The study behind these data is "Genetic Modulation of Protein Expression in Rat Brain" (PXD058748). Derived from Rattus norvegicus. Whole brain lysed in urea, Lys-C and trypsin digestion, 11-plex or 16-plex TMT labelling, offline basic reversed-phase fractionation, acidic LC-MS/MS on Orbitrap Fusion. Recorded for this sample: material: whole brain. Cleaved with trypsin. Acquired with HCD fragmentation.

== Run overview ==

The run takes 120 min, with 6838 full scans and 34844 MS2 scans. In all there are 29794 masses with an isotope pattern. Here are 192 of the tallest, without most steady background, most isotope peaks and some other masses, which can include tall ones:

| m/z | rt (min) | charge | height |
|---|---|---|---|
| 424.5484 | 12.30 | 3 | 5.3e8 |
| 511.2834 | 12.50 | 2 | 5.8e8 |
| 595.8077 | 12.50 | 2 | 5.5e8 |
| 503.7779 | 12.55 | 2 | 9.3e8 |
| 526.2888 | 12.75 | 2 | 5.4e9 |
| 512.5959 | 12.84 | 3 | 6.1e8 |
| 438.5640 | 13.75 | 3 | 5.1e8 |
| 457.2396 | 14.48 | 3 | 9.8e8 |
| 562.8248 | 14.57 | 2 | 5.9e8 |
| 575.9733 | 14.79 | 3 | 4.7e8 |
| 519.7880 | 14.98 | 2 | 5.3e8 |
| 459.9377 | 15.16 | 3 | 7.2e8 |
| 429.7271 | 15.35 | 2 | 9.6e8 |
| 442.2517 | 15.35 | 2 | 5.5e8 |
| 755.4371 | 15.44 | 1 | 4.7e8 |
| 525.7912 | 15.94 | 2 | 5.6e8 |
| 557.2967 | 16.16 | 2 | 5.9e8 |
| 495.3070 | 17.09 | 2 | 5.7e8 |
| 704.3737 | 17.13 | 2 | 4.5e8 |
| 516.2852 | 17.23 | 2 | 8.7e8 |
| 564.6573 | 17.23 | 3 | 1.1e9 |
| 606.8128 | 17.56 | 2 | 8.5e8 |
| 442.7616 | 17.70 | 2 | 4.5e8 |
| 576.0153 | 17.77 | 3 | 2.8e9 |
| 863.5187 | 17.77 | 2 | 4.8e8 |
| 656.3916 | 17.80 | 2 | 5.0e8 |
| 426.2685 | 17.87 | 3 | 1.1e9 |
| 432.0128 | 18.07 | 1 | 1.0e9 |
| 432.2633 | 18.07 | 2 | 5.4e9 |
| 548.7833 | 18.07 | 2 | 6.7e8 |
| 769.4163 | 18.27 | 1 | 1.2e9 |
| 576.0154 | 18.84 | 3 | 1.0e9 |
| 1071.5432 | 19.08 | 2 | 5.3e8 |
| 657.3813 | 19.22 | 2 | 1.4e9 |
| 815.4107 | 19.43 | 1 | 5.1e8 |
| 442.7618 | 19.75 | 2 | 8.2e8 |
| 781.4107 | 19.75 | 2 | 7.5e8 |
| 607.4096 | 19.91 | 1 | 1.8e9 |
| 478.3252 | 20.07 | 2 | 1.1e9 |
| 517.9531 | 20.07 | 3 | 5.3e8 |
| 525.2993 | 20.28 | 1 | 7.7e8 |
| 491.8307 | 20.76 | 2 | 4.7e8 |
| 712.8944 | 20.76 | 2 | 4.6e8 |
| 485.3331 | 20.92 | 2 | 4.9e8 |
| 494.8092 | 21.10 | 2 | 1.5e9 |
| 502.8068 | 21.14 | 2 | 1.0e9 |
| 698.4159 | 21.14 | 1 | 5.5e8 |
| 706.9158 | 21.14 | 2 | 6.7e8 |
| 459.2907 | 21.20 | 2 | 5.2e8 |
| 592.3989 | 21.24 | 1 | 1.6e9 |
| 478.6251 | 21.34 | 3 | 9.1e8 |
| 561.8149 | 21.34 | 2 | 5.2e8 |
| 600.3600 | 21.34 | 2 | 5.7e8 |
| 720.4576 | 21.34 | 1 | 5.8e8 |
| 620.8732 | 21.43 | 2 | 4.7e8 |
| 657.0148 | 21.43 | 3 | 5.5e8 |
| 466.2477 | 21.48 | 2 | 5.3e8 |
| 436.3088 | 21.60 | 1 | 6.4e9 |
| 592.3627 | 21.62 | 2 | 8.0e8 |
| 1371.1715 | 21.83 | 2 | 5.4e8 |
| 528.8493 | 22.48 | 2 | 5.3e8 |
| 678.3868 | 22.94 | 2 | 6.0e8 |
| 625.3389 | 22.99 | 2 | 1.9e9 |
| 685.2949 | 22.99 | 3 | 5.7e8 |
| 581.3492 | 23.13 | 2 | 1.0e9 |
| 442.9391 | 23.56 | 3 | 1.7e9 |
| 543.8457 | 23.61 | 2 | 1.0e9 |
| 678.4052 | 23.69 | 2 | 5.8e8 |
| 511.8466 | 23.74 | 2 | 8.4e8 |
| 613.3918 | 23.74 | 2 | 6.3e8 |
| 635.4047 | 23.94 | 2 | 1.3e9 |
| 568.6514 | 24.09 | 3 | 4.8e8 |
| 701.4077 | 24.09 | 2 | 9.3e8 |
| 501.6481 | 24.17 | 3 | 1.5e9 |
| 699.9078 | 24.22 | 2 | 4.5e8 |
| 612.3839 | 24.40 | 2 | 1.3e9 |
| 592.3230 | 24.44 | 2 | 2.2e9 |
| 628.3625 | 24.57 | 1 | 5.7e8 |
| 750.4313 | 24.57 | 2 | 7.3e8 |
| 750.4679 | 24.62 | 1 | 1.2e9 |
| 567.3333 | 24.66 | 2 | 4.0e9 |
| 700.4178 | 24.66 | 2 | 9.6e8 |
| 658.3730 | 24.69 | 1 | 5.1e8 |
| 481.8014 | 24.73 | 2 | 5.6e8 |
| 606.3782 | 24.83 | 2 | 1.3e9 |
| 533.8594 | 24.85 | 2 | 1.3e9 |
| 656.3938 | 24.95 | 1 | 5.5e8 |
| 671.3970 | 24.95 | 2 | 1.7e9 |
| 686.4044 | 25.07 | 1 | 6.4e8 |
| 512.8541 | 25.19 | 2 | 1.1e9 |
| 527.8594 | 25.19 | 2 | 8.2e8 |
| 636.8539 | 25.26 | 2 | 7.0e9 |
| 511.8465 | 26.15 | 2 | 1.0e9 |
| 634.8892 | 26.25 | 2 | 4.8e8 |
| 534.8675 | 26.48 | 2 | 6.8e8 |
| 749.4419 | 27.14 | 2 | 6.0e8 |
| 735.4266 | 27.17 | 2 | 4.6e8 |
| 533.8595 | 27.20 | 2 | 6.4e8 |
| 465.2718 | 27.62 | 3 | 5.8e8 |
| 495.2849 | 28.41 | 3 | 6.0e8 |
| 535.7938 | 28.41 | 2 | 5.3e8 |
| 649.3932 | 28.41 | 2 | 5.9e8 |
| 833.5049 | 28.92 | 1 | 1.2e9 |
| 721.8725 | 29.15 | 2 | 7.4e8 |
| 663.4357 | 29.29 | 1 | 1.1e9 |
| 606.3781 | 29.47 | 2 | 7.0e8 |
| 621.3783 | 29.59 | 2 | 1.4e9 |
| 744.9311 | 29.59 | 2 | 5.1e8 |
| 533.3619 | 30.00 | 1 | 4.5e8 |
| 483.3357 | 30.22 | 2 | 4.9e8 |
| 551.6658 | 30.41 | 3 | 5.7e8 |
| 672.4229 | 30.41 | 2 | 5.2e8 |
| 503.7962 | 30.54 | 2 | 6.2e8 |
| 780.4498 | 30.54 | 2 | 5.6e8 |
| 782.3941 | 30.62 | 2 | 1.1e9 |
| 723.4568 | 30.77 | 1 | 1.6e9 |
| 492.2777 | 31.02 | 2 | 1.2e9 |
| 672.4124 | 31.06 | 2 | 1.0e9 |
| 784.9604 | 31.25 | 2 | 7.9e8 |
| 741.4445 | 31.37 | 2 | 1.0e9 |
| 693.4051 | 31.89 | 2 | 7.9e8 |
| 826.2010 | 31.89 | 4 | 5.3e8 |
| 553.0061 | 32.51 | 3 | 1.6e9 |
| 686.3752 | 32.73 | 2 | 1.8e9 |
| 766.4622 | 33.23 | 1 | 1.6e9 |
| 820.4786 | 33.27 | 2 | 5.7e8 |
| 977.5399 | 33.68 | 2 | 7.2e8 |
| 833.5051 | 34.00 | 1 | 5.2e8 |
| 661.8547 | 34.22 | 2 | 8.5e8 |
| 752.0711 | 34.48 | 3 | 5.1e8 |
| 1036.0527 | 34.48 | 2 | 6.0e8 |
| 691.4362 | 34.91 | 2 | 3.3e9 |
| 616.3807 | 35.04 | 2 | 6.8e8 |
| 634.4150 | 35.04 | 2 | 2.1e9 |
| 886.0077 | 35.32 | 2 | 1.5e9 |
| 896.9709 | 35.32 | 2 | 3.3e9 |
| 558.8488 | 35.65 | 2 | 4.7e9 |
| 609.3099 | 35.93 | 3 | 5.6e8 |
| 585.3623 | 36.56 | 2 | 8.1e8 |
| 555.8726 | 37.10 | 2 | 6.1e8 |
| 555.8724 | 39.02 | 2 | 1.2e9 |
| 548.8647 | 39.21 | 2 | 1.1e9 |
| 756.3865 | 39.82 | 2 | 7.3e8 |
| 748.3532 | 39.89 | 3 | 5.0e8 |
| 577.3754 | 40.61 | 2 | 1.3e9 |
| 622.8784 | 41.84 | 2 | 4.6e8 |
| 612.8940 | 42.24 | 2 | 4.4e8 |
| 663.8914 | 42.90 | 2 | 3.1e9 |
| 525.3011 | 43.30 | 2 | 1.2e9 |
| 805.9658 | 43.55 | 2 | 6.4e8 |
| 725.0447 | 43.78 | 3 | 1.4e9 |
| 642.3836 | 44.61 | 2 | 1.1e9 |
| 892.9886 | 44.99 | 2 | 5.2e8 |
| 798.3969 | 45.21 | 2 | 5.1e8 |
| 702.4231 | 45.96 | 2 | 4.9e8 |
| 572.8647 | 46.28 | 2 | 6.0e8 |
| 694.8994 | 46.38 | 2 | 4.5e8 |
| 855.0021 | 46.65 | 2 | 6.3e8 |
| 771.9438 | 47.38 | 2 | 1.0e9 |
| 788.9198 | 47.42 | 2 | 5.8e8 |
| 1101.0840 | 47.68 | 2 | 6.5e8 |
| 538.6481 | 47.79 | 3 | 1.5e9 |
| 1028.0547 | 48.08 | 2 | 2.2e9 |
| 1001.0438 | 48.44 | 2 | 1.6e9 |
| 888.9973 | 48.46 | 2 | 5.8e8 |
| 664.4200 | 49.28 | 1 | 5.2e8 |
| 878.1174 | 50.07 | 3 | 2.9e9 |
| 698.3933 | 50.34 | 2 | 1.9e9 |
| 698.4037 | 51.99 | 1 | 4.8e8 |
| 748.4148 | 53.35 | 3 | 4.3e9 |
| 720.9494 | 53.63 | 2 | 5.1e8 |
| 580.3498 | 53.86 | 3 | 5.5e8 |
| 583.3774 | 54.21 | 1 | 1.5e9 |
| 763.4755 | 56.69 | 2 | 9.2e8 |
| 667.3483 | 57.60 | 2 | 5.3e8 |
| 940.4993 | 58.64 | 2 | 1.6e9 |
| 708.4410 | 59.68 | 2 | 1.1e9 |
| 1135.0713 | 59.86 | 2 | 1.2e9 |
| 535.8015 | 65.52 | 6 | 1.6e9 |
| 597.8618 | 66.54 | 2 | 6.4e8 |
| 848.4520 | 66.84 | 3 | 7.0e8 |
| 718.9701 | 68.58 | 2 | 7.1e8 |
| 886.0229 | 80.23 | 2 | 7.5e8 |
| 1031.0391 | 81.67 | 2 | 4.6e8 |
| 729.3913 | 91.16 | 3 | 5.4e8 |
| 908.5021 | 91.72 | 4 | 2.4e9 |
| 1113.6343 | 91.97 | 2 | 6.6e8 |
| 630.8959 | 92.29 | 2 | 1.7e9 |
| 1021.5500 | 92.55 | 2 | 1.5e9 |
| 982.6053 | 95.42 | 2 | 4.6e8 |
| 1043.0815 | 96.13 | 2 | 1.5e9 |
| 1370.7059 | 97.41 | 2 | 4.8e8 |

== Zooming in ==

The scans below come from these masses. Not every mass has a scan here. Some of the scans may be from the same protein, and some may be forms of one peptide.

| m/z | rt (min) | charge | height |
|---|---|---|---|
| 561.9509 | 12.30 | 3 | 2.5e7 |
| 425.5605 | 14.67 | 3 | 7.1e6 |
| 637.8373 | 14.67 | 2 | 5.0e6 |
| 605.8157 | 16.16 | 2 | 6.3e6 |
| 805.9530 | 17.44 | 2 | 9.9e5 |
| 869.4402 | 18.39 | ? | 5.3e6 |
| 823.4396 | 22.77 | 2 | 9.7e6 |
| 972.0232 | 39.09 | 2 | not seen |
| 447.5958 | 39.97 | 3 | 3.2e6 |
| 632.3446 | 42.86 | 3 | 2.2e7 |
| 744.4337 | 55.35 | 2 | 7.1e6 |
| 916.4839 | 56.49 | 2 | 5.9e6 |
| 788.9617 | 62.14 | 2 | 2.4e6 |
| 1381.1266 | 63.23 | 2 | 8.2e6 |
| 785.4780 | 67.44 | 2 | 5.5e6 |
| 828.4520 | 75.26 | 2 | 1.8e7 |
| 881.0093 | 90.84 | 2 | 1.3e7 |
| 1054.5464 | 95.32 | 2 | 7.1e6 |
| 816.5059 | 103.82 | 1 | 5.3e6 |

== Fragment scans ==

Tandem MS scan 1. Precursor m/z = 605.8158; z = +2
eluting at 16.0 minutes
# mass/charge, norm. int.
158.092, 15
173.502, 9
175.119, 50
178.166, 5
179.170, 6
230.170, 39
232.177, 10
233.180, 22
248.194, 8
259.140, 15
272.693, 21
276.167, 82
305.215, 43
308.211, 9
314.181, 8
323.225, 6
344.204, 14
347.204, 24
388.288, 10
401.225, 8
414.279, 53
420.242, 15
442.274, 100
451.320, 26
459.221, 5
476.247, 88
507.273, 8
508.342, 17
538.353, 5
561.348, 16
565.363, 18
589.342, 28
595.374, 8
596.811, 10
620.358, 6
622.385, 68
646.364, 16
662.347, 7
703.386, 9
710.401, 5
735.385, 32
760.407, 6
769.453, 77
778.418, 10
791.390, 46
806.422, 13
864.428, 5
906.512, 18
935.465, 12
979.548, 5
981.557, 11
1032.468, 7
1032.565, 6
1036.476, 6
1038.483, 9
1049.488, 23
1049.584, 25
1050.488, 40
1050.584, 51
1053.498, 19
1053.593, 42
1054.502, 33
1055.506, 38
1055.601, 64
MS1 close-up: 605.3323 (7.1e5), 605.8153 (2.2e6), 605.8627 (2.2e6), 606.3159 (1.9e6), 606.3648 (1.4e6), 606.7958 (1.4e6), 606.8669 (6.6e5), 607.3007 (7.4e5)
Explained peaks: y1-17 158.092, y1 175.119, y2-17 259.140, y2 276.167, intact tag 305.215, y3 347.204, b1 420.242, precursor-18^2+ 596.811, y6 662.347, y7 791.390, b5 864.428, b6 935.465
Likeliest peptide: [TMTpro]-DESLDATR
Match probability: 35%
Also possible: [TMTpro]-EDSLDATR (25%)
The order of two neighbouring residues is in doubt.

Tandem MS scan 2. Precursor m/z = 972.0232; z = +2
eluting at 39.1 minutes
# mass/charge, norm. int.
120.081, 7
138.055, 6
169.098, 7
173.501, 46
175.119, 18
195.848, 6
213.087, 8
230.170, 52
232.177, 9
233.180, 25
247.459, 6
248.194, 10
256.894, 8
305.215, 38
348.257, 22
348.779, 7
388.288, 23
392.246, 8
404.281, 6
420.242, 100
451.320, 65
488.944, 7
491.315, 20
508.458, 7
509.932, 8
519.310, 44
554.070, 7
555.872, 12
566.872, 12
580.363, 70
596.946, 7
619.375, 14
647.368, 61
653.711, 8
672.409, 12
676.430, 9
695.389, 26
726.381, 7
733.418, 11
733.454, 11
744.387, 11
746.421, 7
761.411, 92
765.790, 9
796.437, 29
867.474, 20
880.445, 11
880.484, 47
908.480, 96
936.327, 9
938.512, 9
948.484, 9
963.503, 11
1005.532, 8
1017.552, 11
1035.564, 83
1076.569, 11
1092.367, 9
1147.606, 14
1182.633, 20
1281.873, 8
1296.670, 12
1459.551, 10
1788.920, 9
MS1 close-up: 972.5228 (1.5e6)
Explained peaks: imm F 120.081, internal PA 169.098, intact tag 305.215, a1 392.246, b1 420.242, y1 451.320, a2 491.315, b2 519.310, y2 580.363, a3 619.375, b3 647.368, y3 695.389, a4 733.418, b4-17 744.387, b4 761.411, y4 796.437, y5 867.474, a5 880.484, b5 908.480, y6 938.512, precursor-17^2+ 963.503, b6 1005.532, y7-18 1017.552, y7 1035.564, b7 1076.569, b8 1147.606, y8 1182.633, y9 1296.670
Likeliest peptide: [TMTpro]-DVQNFPAATDEK[TMTpro]
Match probability: 99%
Source protein: Protein diaphanous homolog 1 (Diaph1, F1M775)

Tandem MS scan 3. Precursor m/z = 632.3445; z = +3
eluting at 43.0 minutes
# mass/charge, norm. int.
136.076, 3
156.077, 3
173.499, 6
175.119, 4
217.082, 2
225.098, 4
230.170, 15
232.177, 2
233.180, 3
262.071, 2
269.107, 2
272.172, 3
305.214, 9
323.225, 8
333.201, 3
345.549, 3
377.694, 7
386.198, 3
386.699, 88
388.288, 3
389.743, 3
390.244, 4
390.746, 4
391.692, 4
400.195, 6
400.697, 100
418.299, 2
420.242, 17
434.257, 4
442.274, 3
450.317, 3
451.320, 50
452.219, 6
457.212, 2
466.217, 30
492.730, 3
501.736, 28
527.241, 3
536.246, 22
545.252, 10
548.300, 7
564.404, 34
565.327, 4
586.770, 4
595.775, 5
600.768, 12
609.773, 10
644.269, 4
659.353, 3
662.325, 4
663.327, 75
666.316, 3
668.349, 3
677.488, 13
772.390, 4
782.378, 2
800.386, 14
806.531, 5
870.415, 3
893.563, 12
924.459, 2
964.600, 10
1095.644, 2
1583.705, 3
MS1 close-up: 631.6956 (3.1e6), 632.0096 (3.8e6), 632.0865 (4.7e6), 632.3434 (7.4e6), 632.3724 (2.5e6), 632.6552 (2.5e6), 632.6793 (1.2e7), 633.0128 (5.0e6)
Explained peaks: internal SE 217.082, internal HM 269.107, intact tag 305.214, b4-18^2+ 391.692, b4^2+ 400.697, b1 420.242, y1 451.320, b5-18^2+ 457.212, b5^2+ 466.217, b6-18^2+ 492.730, b6^2+ 501.736, b7-18^2+ 536.246, b7^2+ 545.252, b2 548.300, y2 564.404, b8-18^2+ 600.768, b8^2+ 609.773, b3 663.327, b9^2+ 666.316, y3 677.488, a4 772.390, b4-18 782.378, b4 800.386, y4 806.531, y5 893.563, y6 964.600, y7 1095.644
Likeliest peptide: [TMTpro]-DQDHMASELLK[TMTpro]
Match probability: 99%
Source protein: Microtubule-associated protein 6 (Map6, Q63560)

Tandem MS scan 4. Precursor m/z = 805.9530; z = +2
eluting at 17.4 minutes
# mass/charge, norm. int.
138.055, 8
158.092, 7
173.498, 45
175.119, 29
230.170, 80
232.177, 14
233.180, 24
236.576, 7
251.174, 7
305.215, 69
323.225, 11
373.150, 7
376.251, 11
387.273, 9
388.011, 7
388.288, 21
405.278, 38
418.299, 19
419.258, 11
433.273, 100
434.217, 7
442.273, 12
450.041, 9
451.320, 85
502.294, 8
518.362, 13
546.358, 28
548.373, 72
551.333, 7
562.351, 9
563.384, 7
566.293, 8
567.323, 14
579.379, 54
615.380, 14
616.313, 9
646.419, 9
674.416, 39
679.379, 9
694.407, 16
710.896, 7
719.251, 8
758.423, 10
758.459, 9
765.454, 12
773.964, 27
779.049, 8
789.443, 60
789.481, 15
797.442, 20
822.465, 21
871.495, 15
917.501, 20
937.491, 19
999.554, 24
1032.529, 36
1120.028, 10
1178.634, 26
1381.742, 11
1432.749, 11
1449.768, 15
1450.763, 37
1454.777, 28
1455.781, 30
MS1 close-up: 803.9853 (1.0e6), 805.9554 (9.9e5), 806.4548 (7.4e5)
Explained peaks: intact tag 305.215, a1 405.278, b1 433.273, y1 451.320, a2 518.362, b2 546.358, y2-17 562.351, y2 579.379, a3 646.419, b3 674.416, y3 694.407, b4 789.443, precursor-17^2+ 797.442, y4 822.465, b5 917.501, y5 937.491, b6 1032.529, y7 1178.634
Likeliest peptide: [TMTpro]-QLQDQDQK[TMTpro]
Match probability: 99%
Source protein: F-box protein 28 (Fbxo28, F7EV56)

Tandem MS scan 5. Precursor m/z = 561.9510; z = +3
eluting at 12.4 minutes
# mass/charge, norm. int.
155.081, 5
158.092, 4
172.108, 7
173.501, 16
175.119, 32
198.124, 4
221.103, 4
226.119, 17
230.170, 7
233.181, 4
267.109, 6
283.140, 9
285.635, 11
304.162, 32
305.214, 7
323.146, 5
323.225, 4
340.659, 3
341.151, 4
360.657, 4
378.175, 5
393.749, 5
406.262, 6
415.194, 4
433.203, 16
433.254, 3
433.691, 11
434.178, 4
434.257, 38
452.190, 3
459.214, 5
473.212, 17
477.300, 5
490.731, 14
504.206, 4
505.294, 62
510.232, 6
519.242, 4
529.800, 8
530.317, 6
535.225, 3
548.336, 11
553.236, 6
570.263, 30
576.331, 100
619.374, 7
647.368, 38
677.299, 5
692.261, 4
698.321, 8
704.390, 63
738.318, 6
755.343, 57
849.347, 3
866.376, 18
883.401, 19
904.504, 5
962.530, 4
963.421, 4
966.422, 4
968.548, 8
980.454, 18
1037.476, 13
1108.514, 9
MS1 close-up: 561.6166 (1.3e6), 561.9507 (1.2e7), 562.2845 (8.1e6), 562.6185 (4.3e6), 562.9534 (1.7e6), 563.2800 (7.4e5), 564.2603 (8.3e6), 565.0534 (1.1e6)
Explained peaks: internal GP 155.081, y1-17 158.092, y1 175.119, internal PQ-28 198.124, internal PQ 226.119, internal HE 267.109, internal GPQ 283.140, y4^2+ 285.635, y2 304.162, intact tag 305.214, internal GQH 323.146, y5-18^2+ 340.659, y5-17^2+ 341.151, y6^2+ 378.175, a1 406.262, y3-18 415.194, y3 433.203, y7-17^2+ 433.691, b1 434.257, internal GQHE 452.190, a2 477.300, y8^2+ 490.731, b2 505.294, y9-18^2+ 510.232, y9^2+ 519.242, a3 548.336, y4-17 553.236, y4 570.263, b3 576.331, a4 619.374, b4 647.368, internal PQGQHE 677.299, y5 698.321, b5 704.390, y6-17 738.318, y6 755.343, y7-17 866.376, y7 883.401, y8-17 963.421, y8 980.454, y9 1037.476, y10 1108.514
Likeliest peptide: [TMTpro]-EAAAGPQGQHEER
Match probability: 99%
Source protein: Microtubule-associated protein 1S (Map1s, P0C5W1)

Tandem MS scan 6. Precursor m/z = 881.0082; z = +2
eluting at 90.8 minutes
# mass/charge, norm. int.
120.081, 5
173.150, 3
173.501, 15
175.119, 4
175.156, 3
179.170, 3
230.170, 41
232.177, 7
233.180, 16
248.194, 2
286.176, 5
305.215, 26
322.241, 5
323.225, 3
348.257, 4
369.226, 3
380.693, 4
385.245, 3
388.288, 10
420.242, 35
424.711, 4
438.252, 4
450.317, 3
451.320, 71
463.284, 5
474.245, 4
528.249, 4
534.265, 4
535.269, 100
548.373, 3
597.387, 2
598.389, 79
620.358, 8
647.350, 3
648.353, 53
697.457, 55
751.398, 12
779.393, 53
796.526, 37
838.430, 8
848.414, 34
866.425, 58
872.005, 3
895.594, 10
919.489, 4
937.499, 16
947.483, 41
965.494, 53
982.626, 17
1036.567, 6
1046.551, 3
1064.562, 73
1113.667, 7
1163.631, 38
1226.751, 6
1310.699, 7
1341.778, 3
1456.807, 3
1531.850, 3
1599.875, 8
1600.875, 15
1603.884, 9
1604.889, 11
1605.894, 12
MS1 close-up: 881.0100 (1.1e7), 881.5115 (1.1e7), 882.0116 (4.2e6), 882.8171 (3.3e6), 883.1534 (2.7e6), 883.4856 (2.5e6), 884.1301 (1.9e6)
Explained peaks: imm F 120.081, internal SVV 286.176, intact tag 305.215, internal SVVV 385.245, b1 420.242, y1 451.320, b2 535.269, y2 598.389, a3 620.358, b3 648.353, y3 697.457, a4 751.398, b4 779.393, y4 796.526, a5 838.430, b5-18 848.414, b5 866.425, precursor-18^2+ 872.005, y5 895.594, a6 937.499, b6-18 947.483, b6 965.494, y6 982.626, a7 1036.567, b7-18 1046.551, b7 1064.562, y7 1113.667, b8 1163.631, y8 1226.751, b9 1310.699, y9 1341.778
Likeliest peptide: [TMTpro]-DDLMSVVVFK[TMTpro]
Match probability: 99%
Source protein: Similar to CG31653-PA, isoform CRA_a (Bltp3b, A6IFS5)

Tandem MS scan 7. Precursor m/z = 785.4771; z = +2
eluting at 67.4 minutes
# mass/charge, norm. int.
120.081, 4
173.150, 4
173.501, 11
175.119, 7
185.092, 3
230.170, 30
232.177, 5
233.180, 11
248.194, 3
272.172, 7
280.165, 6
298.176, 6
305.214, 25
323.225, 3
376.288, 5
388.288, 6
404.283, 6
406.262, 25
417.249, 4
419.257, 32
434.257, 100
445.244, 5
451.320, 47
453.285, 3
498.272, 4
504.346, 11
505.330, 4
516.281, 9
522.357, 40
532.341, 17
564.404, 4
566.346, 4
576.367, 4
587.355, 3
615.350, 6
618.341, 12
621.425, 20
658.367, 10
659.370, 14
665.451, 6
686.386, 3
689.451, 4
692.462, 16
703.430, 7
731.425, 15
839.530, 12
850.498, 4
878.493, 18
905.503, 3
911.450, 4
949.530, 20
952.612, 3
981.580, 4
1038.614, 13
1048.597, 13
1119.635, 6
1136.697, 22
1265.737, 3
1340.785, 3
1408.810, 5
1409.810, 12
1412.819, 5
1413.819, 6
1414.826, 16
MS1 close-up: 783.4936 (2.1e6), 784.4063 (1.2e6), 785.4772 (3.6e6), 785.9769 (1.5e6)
Explained peaks: imm F 120.081, internal PS 185.092, internal PSL-18 280.165, internal PSL 298.176, intact tag 305.214, a1 406.262, b1 434.257, internal PSLF 445.244, y1 451.320, y2-18 504.346, y2-17 505.330, internal PSLFA 516.281, y2 522.357, internal PSLFAV 615.350, b3 618.341, y3 621.425, y4 692.462, a4 703.430, b4 731.425, y5 839.530, a5 850.498, b5 878.493, b6 949.530, y6 952.612, b7 1048.597, b8 1119.635, y8 1136.697
Likeliest peptide: [TMTpro]-EPSLFAVAK[TMTpro]
Match probability: 99%
Source protein: Protein MON2 homolog (Mon2, D3ZCG3)

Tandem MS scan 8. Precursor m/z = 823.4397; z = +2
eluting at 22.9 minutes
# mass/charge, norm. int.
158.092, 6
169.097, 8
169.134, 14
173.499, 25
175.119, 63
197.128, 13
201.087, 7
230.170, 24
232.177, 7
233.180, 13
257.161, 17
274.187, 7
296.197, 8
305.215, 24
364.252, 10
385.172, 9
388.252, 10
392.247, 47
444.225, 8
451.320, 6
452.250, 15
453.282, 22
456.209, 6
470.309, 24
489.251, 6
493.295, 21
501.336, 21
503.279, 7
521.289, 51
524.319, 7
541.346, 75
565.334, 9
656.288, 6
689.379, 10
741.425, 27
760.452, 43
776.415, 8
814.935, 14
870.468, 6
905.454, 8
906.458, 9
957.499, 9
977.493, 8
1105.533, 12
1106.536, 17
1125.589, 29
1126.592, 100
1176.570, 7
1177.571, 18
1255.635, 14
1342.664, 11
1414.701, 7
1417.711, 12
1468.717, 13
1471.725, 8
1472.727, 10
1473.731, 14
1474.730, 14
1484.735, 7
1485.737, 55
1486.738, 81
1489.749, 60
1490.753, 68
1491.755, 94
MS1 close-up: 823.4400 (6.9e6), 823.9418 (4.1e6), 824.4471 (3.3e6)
Explained peaks: y1-17 158.092, y1 175.119, y2-17 257.161, y2 274.187, internal PVV 296.197, intact tag 305.215, a1 364.252, internal EPAS 385.172, b1 392.247, y4-17 453.282, internal PASEA 456.209, y4 470.309, a2 493.295, b2-18 503.279, b2 521.289, y5-17 524.319, y5 541.346, b4 689.379, y7 741.425, b5 776.415, y8 870.468, b6 905.454, y9 957.499, b8 1105.533, b8 iso1 1106.536, y11 1125.589, b9 1176.570
Likeliest peptide: [TMTpro]-SEPASEAEAPVVR
Match probability: 99%
Source protein: Pleckstrin homology domain containing A5 (Plekha5, E9PTG5)

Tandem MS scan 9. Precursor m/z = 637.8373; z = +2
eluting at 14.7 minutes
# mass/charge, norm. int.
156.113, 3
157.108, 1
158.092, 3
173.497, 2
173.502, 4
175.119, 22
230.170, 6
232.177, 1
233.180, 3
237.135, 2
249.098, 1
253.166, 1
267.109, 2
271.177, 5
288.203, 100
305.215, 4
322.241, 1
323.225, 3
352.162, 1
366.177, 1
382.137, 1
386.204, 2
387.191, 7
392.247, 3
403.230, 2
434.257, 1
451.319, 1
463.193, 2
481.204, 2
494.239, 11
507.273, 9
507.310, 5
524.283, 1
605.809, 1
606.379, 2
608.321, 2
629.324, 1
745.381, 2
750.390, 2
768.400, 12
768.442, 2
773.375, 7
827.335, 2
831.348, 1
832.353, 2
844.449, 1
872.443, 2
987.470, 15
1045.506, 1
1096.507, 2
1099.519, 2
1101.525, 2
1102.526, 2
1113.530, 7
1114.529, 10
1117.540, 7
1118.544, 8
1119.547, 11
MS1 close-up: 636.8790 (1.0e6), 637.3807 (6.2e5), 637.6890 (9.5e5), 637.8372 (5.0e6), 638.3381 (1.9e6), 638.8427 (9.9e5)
Explained peaks: y1-18 157.108, y1-17 158.092, y1 175.119, internal HV 237.135, internal EH-18 249.098, internal EH 267.109, y2-17 271.177, y2 288.203, intact tag 305.215, internal HVD 352.162, internal EHV 366.177, internal DEH 382.137, y3-17 386.204, b4^2+ 387.191, b1 392.247, y3 403.230, internal DEHV 481.204, b6^2+ 494.239, b2 507.273, a3 608.321, precursor-17^2+ 629.324, a4 745.381, y6-18 750.390, y6 768.400, b4 773.375, a5 844.449, b5 872.443, b6 987.470
Likeliest peptide: [TMTpro]-SDEHVDIR
Match probability: 99%
Source protein: Similar to CG31653-PA, isoform CRA_a (Bltp3b, A6IFS5)

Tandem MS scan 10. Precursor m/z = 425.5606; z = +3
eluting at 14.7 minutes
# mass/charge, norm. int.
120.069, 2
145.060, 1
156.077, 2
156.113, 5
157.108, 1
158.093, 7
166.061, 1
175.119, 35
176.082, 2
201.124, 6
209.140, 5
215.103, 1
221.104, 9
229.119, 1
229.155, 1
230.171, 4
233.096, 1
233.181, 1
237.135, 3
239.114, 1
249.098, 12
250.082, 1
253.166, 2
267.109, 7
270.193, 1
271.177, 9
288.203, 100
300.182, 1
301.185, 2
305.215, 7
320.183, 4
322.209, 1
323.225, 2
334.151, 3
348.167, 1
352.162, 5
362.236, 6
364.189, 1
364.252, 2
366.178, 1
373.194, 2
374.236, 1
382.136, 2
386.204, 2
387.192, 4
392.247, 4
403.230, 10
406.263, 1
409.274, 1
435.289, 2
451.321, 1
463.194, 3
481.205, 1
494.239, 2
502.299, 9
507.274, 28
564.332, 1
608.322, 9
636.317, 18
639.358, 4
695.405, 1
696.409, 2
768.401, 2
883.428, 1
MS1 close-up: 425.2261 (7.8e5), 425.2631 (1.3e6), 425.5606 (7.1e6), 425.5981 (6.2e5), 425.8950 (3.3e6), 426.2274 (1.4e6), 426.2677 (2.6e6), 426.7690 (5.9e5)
Same neutral mass as scan 9, at another charge and at about the same time. Recurring here: that scan's b1, b2, b4^2+, b6^2+, y1, y2, y3 and y6.
Explained peaks: y1-18 157.108, y1-17 158.093, y1 175.119, internal DI-28 201.124, internal HV-28 209.140, internal VD 215.103, internal DI 229.119, internal HV 237.135, internal EH-28 239.114, internal EH-18 249.098, internal EH 267.109, y2-18 270.193, y2-17 271.177, y2 288.203, intact tag 305.215, y5^2+ 320.183, internal EHV-18 348.167, internal HVD 352.162, a1 364.252, internal EHV 366.178, internal DEH 382.136, y3-17 386.204, b4^2+ 387.192, b1 392.247, y3 403.230, internal DEHV 481.205, b6^2+ 494.239, y4 502.299, b2 507.274, a3 608.322, b3 636.317, y5 639.358, y6 768.401, y7 883.428
Likeliest peptide: [TMTpro]-SDEHVDIR
Match probability: 99%
Source protein: Similar to CG31653-PA, isoform CRA_a (Bltp3b, A6IFS5)

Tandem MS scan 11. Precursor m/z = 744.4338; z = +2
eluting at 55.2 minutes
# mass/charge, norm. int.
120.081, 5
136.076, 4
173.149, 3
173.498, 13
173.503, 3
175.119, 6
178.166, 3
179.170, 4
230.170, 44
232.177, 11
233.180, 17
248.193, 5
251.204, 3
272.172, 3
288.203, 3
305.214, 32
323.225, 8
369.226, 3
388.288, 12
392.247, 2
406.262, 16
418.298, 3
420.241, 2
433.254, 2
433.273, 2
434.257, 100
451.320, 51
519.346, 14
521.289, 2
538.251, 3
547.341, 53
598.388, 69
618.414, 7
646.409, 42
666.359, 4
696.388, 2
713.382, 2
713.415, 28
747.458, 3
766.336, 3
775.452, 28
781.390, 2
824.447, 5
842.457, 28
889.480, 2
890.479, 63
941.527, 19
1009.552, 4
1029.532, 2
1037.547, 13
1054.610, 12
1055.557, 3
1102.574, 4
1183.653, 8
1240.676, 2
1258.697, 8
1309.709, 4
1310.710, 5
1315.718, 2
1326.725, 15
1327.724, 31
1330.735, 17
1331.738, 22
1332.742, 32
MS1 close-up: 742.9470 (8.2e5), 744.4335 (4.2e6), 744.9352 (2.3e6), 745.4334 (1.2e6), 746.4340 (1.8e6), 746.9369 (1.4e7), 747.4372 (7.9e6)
Explained peaks: imm F 120.081, intact tag 305.214, a1 406.262, b1 434.257, y1 451.320, a2 519.346, b2 547.341, y2 598.388, a3 618.414, b3 646.409, y3-17 696.388, y3 713.415, a4 747.458, b4 775.452, y4-18 824.447, y4 842.457, b5 890.479, y5 941.527, a6 1009.552, b6 1037.547, y6 1054.610
Likeliest peptide: [TMTpro]-EIVEDFK[TMTpro]
Match probability: 99%
Source protein: Phospholipid-transporting ATPase (Atp8a2, A0A8I5ZQP3)

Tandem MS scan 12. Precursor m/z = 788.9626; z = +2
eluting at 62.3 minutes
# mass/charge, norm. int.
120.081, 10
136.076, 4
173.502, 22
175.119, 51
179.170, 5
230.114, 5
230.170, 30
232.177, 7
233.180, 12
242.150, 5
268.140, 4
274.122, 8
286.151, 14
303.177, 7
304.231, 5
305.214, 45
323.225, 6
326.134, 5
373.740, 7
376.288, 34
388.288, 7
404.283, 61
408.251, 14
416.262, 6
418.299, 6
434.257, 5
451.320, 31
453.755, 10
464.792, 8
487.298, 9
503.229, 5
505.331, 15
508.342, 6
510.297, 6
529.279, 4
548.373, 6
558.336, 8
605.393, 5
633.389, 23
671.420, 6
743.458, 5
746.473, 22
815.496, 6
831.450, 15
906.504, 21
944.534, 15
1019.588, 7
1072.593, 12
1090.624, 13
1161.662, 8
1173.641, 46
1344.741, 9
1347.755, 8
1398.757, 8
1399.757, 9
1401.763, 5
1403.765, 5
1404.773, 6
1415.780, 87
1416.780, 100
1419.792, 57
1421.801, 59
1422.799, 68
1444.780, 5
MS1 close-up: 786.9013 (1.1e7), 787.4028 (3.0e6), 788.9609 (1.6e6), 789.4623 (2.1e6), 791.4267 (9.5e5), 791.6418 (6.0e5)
Explained peaks: y1 175.119, y2-17 286.151, y2 303.177, intact tag 305.214, a1 376.288, b1 404.283, y3 416.262, y4 487.298, internal TQLC[Carbamidomethyl] 503.229, b2 505.331, y5 558.336, a3 605.393, b3 633.389, y6 671.420, b4 746.473, y7 831.450, b5 906.504, y8 944.534, b6 1019.588, y9 1072.593, b7 1090.624, b8 1161.662, y10 1173.641
Likeliest peptide: [TMTpro]-VTQLC[Carbamidomethyl]LAAIQR
Match probability: 99%
Source protein: Protein MON2 homolog (Mon2, D3ZCG3)

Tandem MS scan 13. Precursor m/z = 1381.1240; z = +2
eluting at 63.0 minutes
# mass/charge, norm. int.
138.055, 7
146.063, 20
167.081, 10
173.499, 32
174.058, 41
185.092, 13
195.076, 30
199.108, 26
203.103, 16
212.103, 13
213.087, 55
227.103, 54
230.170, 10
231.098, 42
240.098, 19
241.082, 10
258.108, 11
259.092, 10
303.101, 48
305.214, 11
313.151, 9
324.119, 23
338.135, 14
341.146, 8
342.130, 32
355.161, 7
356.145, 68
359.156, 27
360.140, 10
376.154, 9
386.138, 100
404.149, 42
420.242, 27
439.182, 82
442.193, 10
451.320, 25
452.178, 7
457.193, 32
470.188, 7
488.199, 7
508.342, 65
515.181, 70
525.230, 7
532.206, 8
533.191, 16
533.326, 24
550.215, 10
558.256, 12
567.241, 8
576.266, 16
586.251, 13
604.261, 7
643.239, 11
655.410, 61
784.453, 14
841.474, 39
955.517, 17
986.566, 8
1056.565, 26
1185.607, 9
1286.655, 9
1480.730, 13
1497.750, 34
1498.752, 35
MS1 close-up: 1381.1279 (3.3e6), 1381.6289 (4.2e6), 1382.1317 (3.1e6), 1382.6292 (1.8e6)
Explained peaks: a1 146.063, b1 174.058, internal PE-28 199.108, internal ET-28 203.103, internal PN 212.103, internal ET-18 213.087, internal PE 227.103, internal ET 231.098, internal EQ-18 240.098, internal EE-18 241.082, internal EQ 258.108, internal EE 259.092, b2 303.101, intact tag 305.214, internal PNT 313.151, internal PEE-18 338.135, internal TEQ-18 341.146, internal ETE-18 342.130, internal EQP 355.161, internal PEE 356.145, internal TEQ 359.156, internal ETE 360.140, a3 376.154, b3-18 386.138, b3 404.149, internal PNTE 442.193, y1 451.320, internal PEET 457.193, internal ETEQ 488.199, y2 508.342, b4-18 515.181, b4 533.191, internal PEETF 604.261, b5-18 643.239, y3 655.410, y4 784.453, y5 841.474, y6 955.517, y7 1056.565, y8 1185.607, y9 1286.655, y11-17 1480.730, y11 1497.750, y11 iso1 1498.752
Likeliest peptide: [Acetyl]-METEQPEETFPNTETNGEFGK[TMTpro]
Match probability: 99%
Source protein: Heterogeneous nuclear ribonucleoprotein K (Hnrnpk, P61980)

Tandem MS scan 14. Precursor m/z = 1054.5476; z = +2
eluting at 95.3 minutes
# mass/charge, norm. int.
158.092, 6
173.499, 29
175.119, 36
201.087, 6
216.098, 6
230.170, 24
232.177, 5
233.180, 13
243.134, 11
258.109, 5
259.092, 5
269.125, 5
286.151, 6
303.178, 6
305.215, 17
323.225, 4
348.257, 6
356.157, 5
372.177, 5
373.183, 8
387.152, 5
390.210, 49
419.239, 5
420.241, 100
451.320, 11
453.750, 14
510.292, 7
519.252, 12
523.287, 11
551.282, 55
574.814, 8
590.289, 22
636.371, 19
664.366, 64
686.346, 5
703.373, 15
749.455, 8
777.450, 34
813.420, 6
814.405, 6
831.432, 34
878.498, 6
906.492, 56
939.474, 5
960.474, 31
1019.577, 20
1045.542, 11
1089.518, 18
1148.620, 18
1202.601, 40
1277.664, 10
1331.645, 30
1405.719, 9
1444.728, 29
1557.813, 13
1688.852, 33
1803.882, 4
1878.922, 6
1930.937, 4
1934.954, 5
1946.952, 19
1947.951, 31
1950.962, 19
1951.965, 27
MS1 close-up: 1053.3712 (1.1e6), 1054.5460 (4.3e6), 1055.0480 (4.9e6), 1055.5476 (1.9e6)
Explained peaks: y1-17 158.092, y1 175.119, internal AE 201.087, internal SQ 216.098, internal LE 243.134, internal EQ 258.109, internal EE 259.092, y2-17 286.151, y2 303.178, intact tag 305.215, internal ELE 372.177, y3-17 373.183, internal EEQ 387.152, y3 390.210, b1 420.241, y4 519.252, a2 523.287, b2 551.282, y5 590.289, a3 636.371, b3 664.366, y6-17 686.346, y6 703.373, a4 749.455, b4 777.450, y7-18 813.420, y7-17 814.405, y7 831.432, a5 878.498, b5 906.492, y8 960.474, b6 1019.577, precursor-18^2+ 1045.542, y9 1089.518, b7 1148.620, y10 1202.601, b8 1277.664, y11 1331.645, b9 1405.719, y12 1444.728, y13 1557.813, y14 1688.852
Likeliest peptide: [TMTpro]-DMLLELEEQLAESQR
Match probability: 99%
Source protein: Leucine-rich repeat flightless-interacting protein 1 (Lrrfip1, Q66HF9)

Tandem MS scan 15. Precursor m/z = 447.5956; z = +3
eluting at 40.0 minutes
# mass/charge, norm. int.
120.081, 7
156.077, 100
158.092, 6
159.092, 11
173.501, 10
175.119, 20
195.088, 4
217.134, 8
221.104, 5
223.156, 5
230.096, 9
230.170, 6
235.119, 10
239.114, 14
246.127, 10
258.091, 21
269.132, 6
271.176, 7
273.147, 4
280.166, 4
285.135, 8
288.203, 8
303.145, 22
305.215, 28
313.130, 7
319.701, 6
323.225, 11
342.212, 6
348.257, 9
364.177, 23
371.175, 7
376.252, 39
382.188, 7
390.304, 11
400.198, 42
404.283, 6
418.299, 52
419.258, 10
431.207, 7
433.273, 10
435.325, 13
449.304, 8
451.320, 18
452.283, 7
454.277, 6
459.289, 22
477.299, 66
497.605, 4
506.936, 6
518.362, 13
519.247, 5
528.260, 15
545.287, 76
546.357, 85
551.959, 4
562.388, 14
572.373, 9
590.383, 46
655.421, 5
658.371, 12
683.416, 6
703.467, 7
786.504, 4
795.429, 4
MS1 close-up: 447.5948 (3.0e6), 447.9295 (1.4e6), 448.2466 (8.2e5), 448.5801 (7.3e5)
Explained peaks: y1-17 158.092, y1 175.119, y2-17 271.176, y4^2+ 273.147, y2 288.203, intact tag 305.215, b3^2+ 342.212, internal LPC[Carbamidomethyl] 371.175, a1 390.304, b1 418.299, y3-17 431.207, a2 518.362, y4-17 528.260, y4 545.287, b2 546.357, a3 655.421, y5 658.371, b3 683.416, y6 795.429
Likeliest peptide: [TMTpro]-LQHLPC[Carbamidomethyl]LR
Match probability: 70%
Source protein: Microtubule-associated protein 1S (Map1s, P0C5W1), if the peptide is right

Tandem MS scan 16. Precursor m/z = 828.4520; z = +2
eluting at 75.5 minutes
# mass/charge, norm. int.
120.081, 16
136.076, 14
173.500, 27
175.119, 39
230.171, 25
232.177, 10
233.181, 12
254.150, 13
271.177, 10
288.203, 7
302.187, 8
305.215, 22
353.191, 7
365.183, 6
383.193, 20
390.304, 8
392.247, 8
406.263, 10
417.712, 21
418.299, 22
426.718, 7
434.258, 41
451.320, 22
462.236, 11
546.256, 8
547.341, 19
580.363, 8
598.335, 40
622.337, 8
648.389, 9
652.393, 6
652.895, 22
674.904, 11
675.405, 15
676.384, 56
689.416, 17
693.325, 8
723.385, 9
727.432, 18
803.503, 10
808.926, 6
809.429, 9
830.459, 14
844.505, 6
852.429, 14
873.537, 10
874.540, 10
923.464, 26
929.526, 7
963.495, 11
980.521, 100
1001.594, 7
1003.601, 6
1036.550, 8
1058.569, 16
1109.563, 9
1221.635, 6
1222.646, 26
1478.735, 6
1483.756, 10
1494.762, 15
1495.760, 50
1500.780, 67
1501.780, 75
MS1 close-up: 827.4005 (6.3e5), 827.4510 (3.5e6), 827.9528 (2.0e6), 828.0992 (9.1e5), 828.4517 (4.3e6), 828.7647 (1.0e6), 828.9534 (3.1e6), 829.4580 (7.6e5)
Explained peaks: imm F 120.081, imm Y 136.076, y1 175.119, internal PGV 254.150, y2-17 271.177, y2 288.203, intact tag 305.215, internal EPGV 383.193, a1 406.263, b1 434.258, internal PGVEY 546.256, b2 547.341, y4 598.335, a3 648.389, b3 676.384, internal PGVEYF 693.325, b5 830.459, b6 929.526, y8-17 963.495, y8 980.521, b7 1058.569, y9 1109.563, b8 1221.635, y10 1222.646
Likeliest peptide: [TMTpro]-ELEPGVEYFIR
Match probability: 99%
Source protein: Tenascin (Tnc, B2LYI9)

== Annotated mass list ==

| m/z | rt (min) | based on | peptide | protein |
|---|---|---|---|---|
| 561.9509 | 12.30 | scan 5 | [TMTpro]-EAAAGPQGQHEER | Map1s |
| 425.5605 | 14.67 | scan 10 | [TMTpro]-SDEHVDIR | Bltp3b |
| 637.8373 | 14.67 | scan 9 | [TMTpro]-SDEHVDIR | Bltp3b |
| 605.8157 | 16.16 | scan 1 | [TMTpro]-DESLDATR (only a guess) | - |
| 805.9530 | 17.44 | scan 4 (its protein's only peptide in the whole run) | [TMTpro]-QLQDQDQK[TMTpro] | Fbxo28 (rests on one peptide) |
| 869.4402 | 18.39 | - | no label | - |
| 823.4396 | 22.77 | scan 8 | [TMTpro]-SEPASEAEAPVVR | Plekha5 |
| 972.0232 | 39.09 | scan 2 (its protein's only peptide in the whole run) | [TMTpro]-DVQNFPAATDEK[TMTpro] | Diaph1 (rests on one peptide) |
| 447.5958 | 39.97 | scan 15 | [TMTpro]-LQHLPC[Carbamidomethyl]LR (uncertain) | Map1s, if the peptide is right |
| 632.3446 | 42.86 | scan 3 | [TMTpro]-DQDHMASELLK[TMTpro] | Map6 |
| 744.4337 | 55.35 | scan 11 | [TMTpro]-EIVEDFK[TMTpro] | Atp8a2 |
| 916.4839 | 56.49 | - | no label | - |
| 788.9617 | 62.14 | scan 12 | [TMTpro]-VTQLC[Carbamidomethyl]LAAIQR | Mon2 |
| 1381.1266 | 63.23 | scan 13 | [Acetyl]-METEQPEETFPNTETNGEFGK[TMTpro] | Hnrnpk |
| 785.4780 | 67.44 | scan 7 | [TMTpro]-EPSLFAVAK[TMTpro] | Mon2 |
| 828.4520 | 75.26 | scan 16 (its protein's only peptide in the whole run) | [TMTpro]-ELEPGVEYFIR | Tnc (rests on one peptide) |
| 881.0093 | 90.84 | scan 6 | [TMTpro]-DDLMSVVVFK[TMTpro] | Bltp3b |
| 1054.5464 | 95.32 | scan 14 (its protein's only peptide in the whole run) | [TMTpro]-DMLLELEEQLAESQR | Lrrfip1 (rests on one peptide) |
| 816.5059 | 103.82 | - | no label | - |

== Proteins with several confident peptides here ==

- Scans 6, 9 and 10: 2 peptides of Similar to CG31653-PA, isoform CRA_a (Bltp3b, A6IFS5). These scans cover residues 567-574 and 1185-1194 of its 1467 residues.
- Scans 7 and 12: 2 peptides of Protein MON2 homolog (Mon2, D3ZCG3). These scans cover residues 82-92 and 786-794 of its 1715 residues.